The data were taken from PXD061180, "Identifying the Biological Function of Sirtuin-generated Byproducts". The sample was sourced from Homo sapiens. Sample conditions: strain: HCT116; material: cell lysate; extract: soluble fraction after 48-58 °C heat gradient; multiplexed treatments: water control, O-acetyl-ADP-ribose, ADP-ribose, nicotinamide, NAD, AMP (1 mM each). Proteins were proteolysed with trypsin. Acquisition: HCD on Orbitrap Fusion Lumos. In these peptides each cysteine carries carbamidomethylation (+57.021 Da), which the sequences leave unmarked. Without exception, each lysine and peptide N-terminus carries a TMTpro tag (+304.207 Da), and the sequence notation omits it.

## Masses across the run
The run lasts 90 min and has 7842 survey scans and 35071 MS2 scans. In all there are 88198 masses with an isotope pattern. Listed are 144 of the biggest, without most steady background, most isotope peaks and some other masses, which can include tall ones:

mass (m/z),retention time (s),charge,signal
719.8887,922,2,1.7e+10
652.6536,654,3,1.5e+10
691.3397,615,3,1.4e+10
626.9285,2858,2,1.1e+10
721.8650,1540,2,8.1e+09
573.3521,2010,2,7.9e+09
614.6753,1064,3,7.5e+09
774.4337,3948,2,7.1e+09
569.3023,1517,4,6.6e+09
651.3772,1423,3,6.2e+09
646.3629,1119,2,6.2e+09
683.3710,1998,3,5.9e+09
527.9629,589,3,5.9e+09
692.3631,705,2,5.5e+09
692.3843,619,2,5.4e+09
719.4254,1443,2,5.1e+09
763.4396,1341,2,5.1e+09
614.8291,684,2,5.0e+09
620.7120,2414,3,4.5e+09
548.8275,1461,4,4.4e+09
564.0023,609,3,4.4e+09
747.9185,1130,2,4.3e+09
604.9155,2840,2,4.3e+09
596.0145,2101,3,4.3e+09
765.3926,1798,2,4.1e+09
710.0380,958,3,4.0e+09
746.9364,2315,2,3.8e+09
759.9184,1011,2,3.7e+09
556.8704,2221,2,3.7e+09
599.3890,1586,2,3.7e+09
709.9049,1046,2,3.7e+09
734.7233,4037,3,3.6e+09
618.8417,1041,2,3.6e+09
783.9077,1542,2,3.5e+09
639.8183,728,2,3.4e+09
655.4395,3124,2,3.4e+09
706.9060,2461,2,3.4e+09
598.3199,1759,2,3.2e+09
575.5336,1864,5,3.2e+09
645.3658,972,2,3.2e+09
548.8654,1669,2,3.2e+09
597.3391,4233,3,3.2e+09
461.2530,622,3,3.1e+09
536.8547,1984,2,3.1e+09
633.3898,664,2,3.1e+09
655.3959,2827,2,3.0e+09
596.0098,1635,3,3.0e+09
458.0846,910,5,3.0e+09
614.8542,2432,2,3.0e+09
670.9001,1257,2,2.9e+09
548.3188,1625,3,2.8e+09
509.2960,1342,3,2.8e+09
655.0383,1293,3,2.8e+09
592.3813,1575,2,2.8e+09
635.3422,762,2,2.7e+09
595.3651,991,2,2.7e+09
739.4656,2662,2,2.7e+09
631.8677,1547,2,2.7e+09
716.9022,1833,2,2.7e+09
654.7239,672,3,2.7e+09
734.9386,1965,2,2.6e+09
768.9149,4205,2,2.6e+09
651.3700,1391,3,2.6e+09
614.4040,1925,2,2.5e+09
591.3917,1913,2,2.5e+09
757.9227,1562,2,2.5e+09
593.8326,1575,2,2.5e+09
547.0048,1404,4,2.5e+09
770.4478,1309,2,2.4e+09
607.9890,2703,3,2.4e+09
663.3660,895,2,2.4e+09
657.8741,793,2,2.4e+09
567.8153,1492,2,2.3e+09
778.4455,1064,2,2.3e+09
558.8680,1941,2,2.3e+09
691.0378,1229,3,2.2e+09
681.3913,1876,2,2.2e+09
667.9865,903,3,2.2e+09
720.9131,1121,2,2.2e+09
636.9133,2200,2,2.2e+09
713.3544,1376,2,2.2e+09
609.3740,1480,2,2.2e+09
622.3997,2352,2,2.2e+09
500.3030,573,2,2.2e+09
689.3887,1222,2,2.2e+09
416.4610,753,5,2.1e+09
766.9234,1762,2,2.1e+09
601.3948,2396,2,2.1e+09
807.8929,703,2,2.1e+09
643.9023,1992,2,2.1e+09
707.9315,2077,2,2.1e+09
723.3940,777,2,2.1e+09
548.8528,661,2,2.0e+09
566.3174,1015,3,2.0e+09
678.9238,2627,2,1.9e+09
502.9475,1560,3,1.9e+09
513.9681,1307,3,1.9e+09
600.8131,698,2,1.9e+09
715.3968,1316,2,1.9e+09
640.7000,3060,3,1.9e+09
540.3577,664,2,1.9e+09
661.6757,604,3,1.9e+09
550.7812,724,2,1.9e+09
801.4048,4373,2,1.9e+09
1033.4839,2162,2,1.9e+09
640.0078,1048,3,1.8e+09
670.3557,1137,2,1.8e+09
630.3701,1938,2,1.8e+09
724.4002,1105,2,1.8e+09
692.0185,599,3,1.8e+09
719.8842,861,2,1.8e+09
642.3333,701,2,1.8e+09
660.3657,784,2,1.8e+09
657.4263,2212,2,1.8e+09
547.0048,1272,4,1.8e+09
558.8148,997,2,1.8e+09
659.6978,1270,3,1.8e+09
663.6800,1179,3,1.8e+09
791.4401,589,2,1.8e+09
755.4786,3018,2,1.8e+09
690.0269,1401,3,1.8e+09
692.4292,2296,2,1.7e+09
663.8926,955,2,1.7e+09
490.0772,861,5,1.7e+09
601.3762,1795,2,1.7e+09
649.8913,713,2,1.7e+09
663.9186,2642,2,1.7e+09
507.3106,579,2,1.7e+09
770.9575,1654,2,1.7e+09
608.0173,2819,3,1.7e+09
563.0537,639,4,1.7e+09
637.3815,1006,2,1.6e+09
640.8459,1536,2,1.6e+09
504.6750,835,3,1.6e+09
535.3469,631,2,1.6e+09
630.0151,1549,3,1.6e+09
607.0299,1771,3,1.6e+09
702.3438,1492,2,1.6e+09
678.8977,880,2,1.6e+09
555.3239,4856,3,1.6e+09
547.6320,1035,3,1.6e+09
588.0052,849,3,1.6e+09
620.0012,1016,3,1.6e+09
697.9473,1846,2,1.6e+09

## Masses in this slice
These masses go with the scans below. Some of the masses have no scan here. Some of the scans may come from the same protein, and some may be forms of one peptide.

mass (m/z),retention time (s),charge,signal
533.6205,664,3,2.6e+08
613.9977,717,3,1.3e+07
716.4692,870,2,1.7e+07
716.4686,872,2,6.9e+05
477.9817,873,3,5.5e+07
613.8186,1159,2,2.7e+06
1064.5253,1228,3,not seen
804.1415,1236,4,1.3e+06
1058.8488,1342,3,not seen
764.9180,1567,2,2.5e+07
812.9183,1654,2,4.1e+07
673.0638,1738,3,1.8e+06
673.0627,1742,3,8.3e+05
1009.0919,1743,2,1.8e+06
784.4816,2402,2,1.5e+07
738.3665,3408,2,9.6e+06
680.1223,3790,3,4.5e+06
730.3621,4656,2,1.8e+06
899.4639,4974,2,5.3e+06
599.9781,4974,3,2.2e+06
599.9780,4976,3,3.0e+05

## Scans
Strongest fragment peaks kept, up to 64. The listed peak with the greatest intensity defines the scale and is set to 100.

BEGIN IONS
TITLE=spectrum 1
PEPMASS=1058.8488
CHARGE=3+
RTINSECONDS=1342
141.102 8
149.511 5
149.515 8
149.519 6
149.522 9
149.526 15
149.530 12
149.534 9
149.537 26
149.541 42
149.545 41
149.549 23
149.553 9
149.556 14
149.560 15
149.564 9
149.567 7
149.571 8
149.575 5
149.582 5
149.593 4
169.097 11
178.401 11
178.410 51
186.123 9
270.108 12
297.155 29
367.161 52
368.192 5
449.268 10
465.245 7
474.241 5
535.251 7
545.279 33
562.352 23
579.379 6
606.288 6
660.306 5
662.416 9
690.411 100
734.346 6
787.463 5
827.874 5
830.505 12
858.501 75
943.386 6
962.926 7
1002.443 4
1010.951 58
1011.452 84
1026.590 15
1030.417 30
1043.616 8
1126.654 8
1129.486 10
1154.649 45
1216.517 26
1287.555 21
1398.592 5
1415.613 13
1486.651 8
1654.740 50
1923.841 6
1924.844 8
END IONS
Possible identities: {"GSLQPAPAQPPGDPAAQASVSN[Ammonia-loss]GEDAGGGAGR": 0.70}
Fragment annotation: 141.102 internal-PA-CO, 169.097 internal-PA, 270.108 internal-PGD, 297.155 internal-QPA, 367.161 internal-PPGD, 368.192 internal-APAQ, 449.268 b2, 465.245 internal-PAPAQ, 474.241 y6, 535.251 internal-PPGDPA, 545.279 y7, 562.352 b3, 660.306 y8, 662.416 a4, 690.411 b4, 787.463 b5, 827.874 y19++, 830.505 a6, 858.501 b6, 943.386 y11, 1002.443 y23-NH3++, 1010.951 y23++, 1011.452 y23++ iso1, 1026.590 b8, 1030.417 y12, 1126.654 a9, 1129.486 y13, 1154.649 b9, 1216.517 y14, 1287.555 y15, 1398.592 y16-NH3, 1415.613 y16, 1486.651 y17, 1654.740 y19, 1923.841 y22, 1924.844 y22 iso1

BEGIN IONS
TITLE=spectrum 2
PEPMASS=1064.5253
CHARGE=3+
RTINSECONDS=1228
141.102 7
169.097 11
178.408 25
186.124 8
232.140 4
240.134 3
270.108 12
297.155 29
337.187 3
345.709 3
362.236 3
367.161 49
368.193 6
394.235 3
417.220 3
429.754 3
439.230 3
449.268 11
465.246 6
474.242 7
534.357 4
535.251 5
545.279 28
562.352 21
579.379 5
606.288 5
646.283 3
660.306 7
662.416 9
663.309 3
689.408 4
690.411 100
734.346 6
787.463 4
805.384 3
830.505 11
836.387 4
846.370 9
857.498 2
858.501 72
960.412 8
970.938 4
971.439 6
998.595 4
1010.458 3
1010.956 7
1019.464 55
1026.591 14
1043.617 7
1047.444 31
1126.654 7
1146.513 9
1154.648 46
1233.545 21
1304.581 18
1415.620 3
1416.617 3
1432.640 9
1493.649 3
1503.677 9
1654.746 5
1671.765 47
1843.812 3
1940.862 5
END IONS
Possible identities: {"GSLQPAPAQPPGDPAAQASVSNGEDAGGGAGR": 0.99}
Fragment annotation: 141.102 internal-PA-CO, 169.097 internal-PA, 232.140 y2, 240.134 internal-APA, 270.108 internal-PGD, 297.155 internal-QPA, 337.187 internal-PAPA, 362.236 b1, 367.161 internal-PPGD, 368.193 internal-APAQ, 417.220 y5, 439.230 internal-PAAQA, 449.268 b2, 465.246 internal-PAPAQ, 474.242 y6, 534.357 a3, 535.251 internal-PPGDPA, 545.279 y7, 562.352 b3, 660.306 y8, 662.416 a4, 690.411 b4, 787.463 b5, 830.505 a6, 836.387 y19++, 846.370 y10, 858.501 b6, 960.412 y11, 970.938 y22++, 971.439 y22++ iso1, 998.595 a8, 1010.458 y23-H2O++, 1010.956 y23-NH3++, 1019.464 y23++, 1026.591 b8, 1047.444 y12, 1126.654 a9, 1146.513 y13, 1154.648 b9, 1233.545 y14, 1304.581 y15, 1415.620 y16-NH3, 1416.617 y16-NH3 iso1, 1432.640 y16, 1503.677 y17, 1654.746 y19-NH3, 1671.765 y19, 1843.812 y21, 1940.862 y22

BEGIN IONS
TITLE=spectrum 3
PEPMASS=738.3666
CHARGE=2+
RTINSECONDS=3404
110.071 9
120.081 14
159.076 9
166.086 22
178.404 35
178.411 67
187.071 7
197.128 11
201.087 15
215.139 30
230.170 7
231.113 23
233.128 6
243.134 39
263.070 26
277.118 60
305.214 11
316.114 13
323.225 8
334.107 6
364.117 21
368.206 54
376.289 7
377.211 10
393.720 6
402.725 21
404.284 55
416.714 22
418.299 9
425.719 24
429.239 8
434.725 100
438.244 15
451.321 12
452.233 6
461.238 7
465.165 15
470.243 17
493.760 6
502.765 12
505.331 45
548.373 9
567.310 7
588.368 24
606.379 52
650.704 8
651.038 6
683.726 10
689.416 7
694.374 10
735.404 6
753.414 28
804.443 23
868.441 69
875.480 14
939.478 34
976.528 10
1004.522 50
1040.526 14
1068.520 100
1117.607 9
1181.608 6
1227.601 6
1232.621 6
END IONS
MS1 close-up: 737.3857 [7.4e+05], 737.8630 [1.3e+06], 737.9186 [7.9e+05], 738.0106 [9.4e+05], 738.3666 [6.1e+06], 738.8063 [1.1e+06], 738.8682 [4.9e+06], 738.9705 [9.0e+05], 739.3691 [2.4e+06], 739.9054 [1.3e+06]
Possible identities: {"VTTM[Oxidation]DAELEF": 0.99}
Fragment annotation: 120.081 F immonium, 166.086 y1, 277.118 y2-H2O, 305.214 tag ion, 316.114 internal-DAE, 334.107 internal-M[Oxidation]DA, 364.117 internal-TM[Oxidation]D, 376.289 a1, 404.284 b1, 465.165 internal-TTM[Oxidation]D, 505.331 b2, 588.368 b3-H2O, 606.379 b3, 689.416 b4-CH4SO, 735.404 b4-H2O, 753.414 b4, 804.443 b5-CH4SO, 868.441 b5, 875.480 b6-CH4SO, 939.478 b6, 1004.522 b7-CH4SO, 1040.526 a7, 1068.520 b7, 1117.607 b8-CH4SO, 1181.608 b8

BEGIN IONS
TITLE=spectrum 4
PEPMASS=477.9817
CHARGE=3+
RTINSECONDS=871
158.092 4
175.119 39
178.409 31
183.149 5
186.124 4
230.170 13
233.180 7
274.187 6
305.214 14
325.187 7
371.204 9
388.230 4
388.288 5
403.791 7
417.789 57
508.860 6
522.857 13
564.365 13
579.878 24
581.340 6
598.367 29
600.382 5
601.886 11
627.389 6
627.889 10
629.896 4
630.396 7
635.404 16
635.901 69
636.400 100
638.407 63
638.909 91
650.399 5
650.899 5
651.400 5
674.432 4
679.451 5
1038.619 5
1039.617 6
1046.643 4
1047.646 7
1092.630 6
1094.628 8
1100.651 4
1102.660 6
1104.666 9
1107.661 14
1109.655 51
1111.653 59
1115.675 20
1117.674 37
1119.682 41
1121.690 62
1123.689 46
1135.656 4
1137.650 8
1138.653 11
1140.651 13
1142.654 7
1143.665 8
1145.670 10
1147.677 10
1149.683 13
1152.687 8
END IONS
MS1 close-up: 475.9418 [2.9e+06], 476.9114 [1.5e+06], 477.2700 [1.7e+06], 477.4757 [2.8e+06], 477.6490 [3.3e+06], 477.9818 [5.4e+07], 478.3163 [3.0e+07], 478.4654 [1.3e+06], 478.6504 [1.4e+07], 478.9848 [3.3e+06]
Possible identities: {"PKPINVR": 0.95}
Fragment annotation: 158.092 y1-NH3, 175.119 y1, 274.187 y2, 305.214 tag ion, 371.204 y3-NH3, 388.230 y3, 417.789 b2++, 522.857 b4++, 579.878 b5++, 581.340 y5-NH3, 598.367 y5

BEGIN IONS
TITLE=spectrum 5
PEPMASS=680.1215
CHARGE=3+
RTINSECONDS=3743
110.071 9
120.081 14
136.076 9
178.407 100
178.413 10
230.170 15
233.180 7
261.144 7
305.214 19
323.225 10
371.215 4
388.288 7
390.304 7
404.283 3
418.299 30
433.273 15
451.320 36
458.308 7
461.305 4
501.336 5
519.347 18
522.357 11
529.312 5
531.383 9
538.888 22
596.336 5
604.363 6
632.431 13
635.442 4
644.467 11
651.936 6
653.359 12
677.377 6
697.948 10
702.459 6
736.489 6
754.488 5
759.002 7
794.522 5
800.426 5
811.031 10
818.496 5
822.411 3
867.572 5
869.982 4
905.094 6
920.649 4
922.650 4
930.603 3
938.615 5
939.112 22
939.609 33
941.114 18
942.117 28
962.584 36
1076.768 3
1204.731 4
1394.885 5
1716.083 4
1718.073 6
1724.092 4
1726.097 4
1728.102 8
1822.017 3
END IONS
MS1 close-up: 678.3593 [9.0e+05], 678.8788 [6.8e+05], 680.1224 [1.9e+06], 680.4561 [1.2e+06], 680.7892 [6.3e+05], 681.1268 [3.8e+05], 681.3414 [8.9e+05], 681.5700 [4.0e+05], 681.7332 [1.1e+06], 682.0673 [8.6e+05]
Possible identities: {"ILIKPETLAK": 0.99}
Fragment annotation: 305.214 tag ion, 390.304 a1, 418.299 b1, 433.273 y5++, 451.320 y1, 522.357 y2, 531.383 b2, 538.888 b4++, 635.442 y3, 644.467 b3, 651.936 b6++, 697.948 y7++, 702.459 b7++, 736.489 y4, 754.488 y8++, 759.002 b8++, 794.522 b9++, 811.031 y9++, 962.584 y6, 1076.768 b4, 1394.885 y7

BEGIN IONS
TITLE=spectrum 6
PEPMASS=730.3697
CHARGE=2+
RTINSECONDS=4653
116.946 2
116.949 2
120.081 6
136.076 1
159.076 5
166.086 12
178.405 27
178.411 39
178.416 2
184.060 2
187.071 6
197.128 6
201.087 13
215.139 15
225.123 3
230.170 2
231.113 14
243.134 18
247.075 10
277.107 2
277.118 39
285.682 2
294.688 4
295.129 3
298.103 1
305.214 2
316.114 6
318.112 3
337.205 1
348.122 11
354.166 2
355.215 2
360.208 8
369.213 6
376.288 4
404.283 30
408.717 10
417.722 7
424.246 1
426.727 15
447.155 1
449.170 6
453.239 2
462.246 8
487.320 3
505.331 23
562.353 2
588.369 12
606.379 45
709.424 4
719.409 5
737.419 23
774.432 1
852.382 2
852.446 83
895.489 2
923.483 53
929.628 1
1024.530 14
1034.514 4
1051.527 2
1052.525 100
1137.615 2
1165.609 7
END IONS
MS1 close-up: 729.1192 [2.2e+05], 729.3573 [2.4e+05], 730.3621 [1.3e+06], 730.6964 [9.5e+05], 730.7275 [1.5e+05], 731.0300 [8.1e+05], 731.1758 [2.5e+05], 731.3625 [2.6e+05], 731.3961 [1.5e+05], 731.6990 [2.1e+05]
Against scan 3, the neutral mass is about 15.99 Da lighter. Shared peaks include scan 3's b1, b2, b3 and y1. Moved by the same mass: that scan's b4 to 737.419, b5 to 852.446, b6 to 923.483, b7 to 1052.525, b8 to 1165.609.
Possible identities: {"VTTMDAELEF": 0.99}
Fragment annotation: 120.081 F immonium, 159.076 internal-DA-CO, 166.086 y1, 187.071 internal-DA, 201.087 internal-AE, 215.139 internal-EL-CO, 225.123 internal-EL-H2O, 243.134 internal-EL, 247.075 internal-MD, 277.118 y2-H2O, 295.129 y2, 298.103 internal-DAE-H2O, 305.214 tag ion, 316.114 internal-DAE, 318.112 internal-MDA, 348.122 internal-TMD, 376.288 a1, 404.283 b1, 447.155 internal-MDAE, 449.170 internal-TTMD, 487.320 b2-H2O, 505.331 b2, 588.369 b3-H2O, 606.379 b3, 709.424 a4, 719.409 b4-H2O, 737.419 b4, 852.446 b5, 895.489 a6, 923.483 b6, 1024.530 a7, 1034.514 b7-H2O, 1052.525 b7, 1137.615 a8, 1165.609 b8

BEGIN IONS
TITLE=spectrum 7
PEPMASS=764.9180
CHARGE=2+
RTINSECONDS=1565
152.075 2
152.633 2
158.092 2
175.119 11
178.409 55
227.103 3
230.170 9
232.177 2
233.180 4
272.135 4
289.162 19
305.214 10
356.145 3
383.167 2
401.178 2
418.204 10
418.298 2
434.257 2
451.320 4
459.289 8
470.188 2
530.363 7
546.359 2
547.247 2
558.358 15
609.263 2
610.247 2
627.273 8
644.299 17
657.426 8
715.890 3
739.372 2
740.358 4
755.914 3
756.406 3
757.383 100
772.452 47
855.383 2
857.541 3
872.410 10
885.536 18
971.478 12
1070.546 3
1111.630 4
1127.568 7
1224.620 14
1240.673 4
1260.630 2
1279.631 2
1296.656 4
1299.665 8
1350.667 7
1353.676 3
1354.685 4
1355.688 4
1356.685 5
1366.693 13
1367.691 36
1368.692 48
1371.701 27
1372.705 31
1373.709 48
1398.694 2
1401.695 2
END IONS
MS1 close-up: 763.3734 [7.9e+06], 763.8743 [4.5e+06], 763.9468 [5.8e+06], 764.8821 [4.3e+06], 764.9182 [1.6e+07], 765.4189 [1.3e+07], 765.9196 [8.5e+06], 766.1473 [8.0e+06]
Possible identities: {"PGVVDLPEENR": 0.99}
Fragment annotation: 158.092 y1-NH3, 175.119 y1, 227.103 internal-PE, 272.135 y2-NH3, 289.162 y2, 305.214 tag ion, 356.145 internal-PEE, 401.178 y3-NH3, 418.204 y3, 459.289 b2, 470.188 internal-PEEN, 530.363 a3, 547.247 y4, 558.358 b3, 627.273 y5-NH3, 644.299 y5, 657.426 b4, 739.372 y6-H2O, 740.358 y6-NH3, 755.914 precursor-H2O++, 756.406 precursor-NH3++, 757.383 y6, 772.452 b5, 855.383 y7-NH3, 857.541 a6, 872.410 y7, 885.536 b6, 971.478 y8, 1070.546 y9, 1111.630 b8, 1127.568 y10, 1240.673 b9

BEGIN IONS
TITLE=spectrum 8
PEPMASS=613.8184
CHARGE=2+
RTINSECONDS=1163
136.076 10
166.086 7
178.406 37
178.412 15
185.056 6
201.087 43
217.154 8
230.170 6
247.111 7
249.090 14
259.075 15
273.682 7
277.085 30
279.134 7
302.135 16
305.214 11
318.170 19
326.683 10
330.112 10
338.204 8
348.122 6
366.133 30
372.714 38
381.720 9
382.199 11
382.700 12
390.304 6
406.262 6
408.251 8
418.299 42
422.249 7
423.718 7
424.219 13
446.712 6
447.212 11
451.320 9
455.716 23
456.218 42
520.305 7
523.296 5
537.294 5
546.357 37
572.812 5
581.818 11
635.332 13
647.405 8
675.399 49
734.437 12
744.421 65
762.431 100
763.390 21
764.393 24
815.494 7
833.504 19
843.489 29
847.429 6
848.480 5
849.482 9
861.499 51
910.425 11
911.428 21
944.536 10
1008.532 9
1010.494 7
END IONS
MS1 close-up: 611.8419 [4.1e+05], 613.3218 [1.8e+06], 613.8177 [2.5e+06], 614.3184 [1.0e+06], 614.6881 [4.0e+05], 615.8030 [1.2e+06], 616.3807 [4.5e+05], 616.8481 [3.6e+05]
Possible identities: {"LQESVM[Oxidation]EA": 0.99}
Fragment annotation: 201.087 y2-H2O, 247.111 internal-VM[Oxidation], 249.090 internal-M[Oxidation]E-CO, 259.075 internal-M[Oxidation]E-H2O, 277.085 internal-M[Oxidation]E, 302.135 y3-CH4SO, 305.214 tag ion, 348.122 y3-H2O, 366.133 y3, 390.304 a1, 418.299 b1, 546.357 b2, 581.818 precursor-CH4SO++, 647.405 a3, 675.399 b3, 734.437 a4, 744.421 b4-H2O, 762.431 b4, 833.504 a5, 843.489 b5-H2O, 861.499 b5, 944.536 b6-CH4SO, 1008.532 b6

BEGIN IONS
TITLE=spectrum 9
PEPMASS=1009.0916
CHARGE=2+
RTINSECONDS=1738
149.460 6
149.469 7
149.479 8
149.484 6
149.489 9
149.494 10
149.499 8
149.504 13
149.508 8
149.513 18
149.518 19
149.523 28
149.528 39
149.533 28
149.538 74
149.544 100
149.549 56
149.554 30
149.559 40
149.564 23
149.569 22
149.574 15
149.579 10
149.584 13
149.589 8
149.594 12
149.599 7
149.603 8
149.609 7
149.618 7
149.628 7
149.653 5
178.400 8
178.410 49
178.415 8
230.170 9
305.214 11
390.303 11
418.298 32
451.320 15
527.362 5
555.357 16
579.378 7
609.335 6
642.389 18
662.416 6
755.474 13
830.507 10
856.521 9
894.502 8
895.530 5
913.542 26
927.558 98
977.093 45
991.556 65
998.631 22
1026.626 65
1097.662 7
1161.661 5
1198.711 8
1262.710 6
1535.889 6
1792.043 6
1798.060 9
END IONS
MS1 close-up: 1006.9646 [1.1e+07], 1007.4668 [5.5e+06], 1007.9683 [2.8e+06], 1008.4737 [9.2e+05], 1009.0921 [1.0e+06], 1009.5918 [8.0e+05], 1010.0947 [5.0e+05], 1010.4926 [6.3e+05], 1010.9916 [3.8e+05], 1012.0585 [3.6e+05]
Possible identities: {"IHSITGLPPAM[Oxidation]QK": 0.99}
Fragment annotation: 305.214 tag ion, 390.303 a1, 418.298 b1, 451.320 y1, 527.362 a2, 555.357 b2, 579.378 y2, 642.389 b3, 662.416 y3-CH4SO, 755.474 b4, 830.507 y5-CH4SO, 856.521 b5, 894.502 y5, 895.530 b6-H2O, 913.542 b6, 927.558 y6-CH4SO, 977.093 precursor-CH4SO++, 991.556 y6, 998.631 a7, 1026.626 b7, 1097.662 y8-CH4SO, 1161.661 y8, 1198.711 y9-CH4SO, 1262.710 y9, 1535.889 y12-CH4SO

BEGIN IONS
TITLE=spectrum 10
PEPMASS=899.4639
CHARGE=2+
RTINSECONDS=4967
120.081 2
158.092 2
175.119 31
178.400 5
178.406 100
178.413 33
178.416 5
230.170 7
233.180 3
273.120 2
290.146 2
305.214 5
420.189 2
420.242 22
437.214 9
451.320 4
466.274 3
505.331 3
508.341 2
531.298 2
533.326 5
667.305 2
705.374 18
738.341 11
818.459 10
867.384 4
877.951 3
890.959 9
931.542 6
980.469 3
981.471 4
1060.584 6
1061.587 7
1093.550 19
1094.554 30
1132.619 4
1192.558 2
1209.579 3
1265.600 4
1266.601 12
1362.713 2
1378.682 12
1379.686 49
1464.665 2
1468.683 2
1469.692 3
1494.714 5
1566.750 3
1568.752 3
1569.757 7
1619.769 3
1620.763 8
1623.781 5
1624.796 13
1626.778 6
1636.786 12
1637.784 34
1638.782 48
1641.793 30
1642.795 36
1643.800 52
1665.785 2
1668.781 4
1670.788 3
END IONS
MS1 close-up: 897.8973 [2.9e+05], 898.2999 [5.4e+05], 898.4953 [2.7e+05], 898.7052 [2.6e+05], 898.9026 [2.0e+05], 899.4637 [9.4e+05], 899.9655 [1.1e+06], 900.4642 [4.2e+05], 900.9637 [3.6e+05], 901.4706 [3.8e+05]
Possible identities: {"DLGDLIEATEFDR": 0.99}
Fragment annotation: 120.081 F immonium, 158.092 y1-NH3, 175.119 y1, 273.120 y2-NH3, 290.146 y2, 305.214 tag ion, 420.189 y3-NH3, 420.242 b1, 437.214 y3, 505.331 a2, 533.326 b2, 667.305 y5, 705.374 b4, 738.341 y6, 818.459 b5, 867.384 y7, 931.542 b6, 980.469 y8, 1060.584 b7, 1061.587 b7 iso1, 1093.550 y9, 1265.600 y11, 1378.682 y12

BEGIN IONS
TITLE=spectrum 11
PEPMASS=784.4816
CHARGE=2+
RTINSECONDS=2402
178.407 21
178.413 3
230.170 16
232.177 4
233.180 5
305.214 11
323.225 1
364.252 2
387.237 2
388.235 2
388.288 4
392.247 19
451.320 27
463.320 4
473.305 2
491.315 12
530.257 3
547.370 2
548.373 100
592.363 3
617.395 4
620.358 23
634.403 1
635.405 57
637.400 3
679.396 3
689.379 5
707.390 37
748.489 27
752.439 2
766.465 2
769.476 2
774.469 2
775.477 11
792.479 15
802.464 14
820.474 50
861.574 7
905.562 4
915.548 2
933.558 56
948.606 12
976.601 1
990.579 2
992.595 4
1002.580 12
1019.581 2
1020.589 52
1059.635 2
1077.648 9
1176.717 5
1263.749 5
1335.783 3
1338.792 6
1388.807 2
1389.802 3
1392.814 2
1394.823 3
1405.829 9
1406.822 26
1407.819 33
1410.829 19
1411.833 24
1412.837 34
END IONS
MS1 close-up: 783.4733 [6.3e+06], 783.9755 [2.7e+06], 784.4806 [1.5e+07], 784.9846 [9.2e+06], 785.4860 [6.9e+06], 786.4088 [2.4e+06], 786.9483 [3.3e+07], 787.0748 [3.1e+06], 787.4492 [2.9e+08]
Possible identities: {"SVESIISPK": 0.99}
Fragment annotation: 305.214 tag ion, 364.252 a1, 392.247 b1, 451.320 y1, 463.320 a2, 473.305 b2-H2O, 491.315 b2, 548.373 y2, 592.363 a3, 617.395 y3-H2O, 620.358 b3, 635.405 y3, 679.396 a4, 689.379 b4-H2O, 707.390 b4, 748.489 y4, 775.477 precursor-H2O++, 792.479 a5, 802.464 b5-H2O, 820.474 b5, 861.574 y5, 905.562 a6, 915.548 b6-H2O, 933.558 b6, 948.606 y6, 992.595 a7, 1002.580 b7-H2O, 1020.589 b7, 1059.635 y7-H2O, 1077.648 y7, 1176.717 y8

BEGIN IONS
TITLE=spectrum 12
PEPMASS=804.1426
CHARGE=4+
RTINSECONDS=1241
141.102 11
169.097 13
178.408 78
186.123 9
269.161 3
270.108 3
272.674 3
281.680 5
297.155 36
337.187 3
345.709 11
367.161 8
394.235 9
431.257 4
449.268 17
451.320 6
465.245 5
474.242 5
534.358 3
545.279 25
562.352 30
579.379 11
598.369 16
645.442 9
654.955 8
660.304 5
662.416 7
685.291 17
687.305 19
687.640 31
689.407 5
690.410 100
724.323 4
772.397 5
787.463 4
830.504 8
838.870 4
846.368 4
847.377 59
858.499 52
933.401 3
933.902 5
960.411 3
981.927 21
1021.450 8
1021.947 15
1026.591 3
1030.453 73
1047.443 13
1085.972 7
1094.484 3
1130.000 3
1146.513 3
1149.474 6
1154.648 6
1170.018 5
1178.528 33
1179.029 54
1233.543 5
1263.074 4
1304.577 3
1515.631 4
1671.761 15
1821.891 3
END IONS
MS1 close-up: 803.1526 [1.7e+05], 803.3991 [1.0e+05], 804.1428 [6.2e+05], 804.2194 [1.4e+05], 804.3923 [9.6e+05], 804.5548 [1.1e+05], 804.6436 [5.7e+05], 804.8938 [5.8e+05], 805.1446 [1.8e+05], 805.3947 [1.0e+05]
Against scan 2, the neutral mass is about 21.99 Da heavier. Recurring here: that scan's y8, y10, y11, y12, y13, y14, y15 and y19. Shifted by that mass, divided by the ion's charge: scan 2's y22++ to 981.927, y23++ to 1030.453.
Possible identities: {"GSLQPAPAQPPGDPAAQASVSNGEDAGGGAGR and a sodium ion in place of a proton (+21.982 Da), position not fixed by the fragments": 0.90}
Fragment annotation: 141.102 internal-PA-CO, 169.097 internal-PA, 297.155 internal-QPA, 337.187 internal-PAPA, 431.257 b2-H2O, 449.268 b2, 465.245 internal-PAPAQ, 474.242 y6, 534.358 a3, 545.279 y7, 562.352 b3, 660.304 y8, 662.416 a4, 690.410 b4, 787.463 b5, 830.504 a6, 846.368 y10, 858.499 b6, 933.401 y21++, 933.902 y21++ iso1, 960.411 y11, 981.927 y22++, 1021.450 y23-H2O++, 1021.947 y23-NH3++, 1026.591 b8, 1030.453 y23++, 1047.443 y12, 1085.972 y24-NH3++, 1094.484 y24++, 1130.000 y25++, 1146.513 y13, 1154.648 b9, 1170.018 y26-NH3++, 1178.528 y26++, 1179.029 y26++ iso1, 1233.543 y14, 1304.577 y15, 1671.761 y19

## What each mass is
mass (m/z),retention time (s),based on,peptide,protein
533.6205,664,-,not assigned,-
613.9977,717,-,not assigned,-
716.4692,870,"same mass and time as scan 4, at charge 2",PKPINVR,EZR (or a close relative)
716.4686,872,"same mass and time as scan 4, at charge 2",PKPINVR,EZR (or a close relative)
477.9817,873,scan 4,PKPINVR,EZR (or a close relative)
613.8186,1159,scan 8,LQESVM[Oxidation]EA,RAD21
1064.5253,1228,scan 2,GSLQPAPAQPPGDPAAQASVSNGEDAGGGAGR,UBFD1
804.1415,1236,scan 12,"GSLQPAPAQPPGDPAAQASVSNGEDAGGGAGR and a sodium ion in place of a proton (+21.982 Da), position not fixed by the fragments",UBFD1
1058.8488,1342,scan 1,GSLQPAPAQPPGDPAAQASVSN[Ammonia-loss]GEDAGGGAGR (uncertain),"UBFD1, if the peptide is right"
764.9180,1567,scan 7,PGVVDLPEENR,RAD21
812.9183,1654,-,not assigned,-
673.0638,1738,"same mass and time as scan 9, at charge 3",IHSITGLPPAM[Oxidation]QK,UBFD1
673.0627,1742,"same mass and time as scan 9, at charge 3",IHSITGLPPAM[Oxidation]QK,UBFD1
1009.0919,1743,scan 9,IHSITGLPPAM[Oxidation]QK,UBFD1
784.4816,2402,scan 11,SVESIISPK,RAD21
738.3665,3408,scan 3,VTTM[Oxidation]DAELEF,EZR (or a close relative)
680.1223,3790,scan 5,ILIKPETLAK,NRDC
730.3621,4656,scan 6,VTTMDAELEF,EZR (or a close relative)
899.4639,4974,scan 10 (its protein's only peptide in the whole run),DLGDLIEATEFDR,TTI2 (rests on one peptide)
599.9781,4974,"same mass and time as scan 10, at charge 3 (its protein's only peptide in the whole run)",DLGDLIEATEFDR,TTI2 (rests on one peptide)
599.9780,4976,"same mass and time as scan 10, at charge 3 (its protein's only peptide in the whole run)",DLGDLIEATEFDR,TTI2 (rests on one peptide)

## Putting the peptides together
- Scans 2, 9 and 12: 2 peptides of Ubiquitin domain-containing protein UBFD1 (UBFD1, O14562). These scans cover residues 52-83 and 114-126 of its 309 residues. Scan 1 may belong here too.
- Scans 3, 4 and 6: 2 peptides of Ezrin (EZR, P15311). These scans cover residues 2-18 of its 586 residues. Each could also come from a close relative.
- Scans 7, 8 and 11: 3 peptides of Double-strand-break repair protein rad21 homolog (RAD21, O60216). These scans cover residues 40-48, 91-101 and 451-458 of its 631 residues.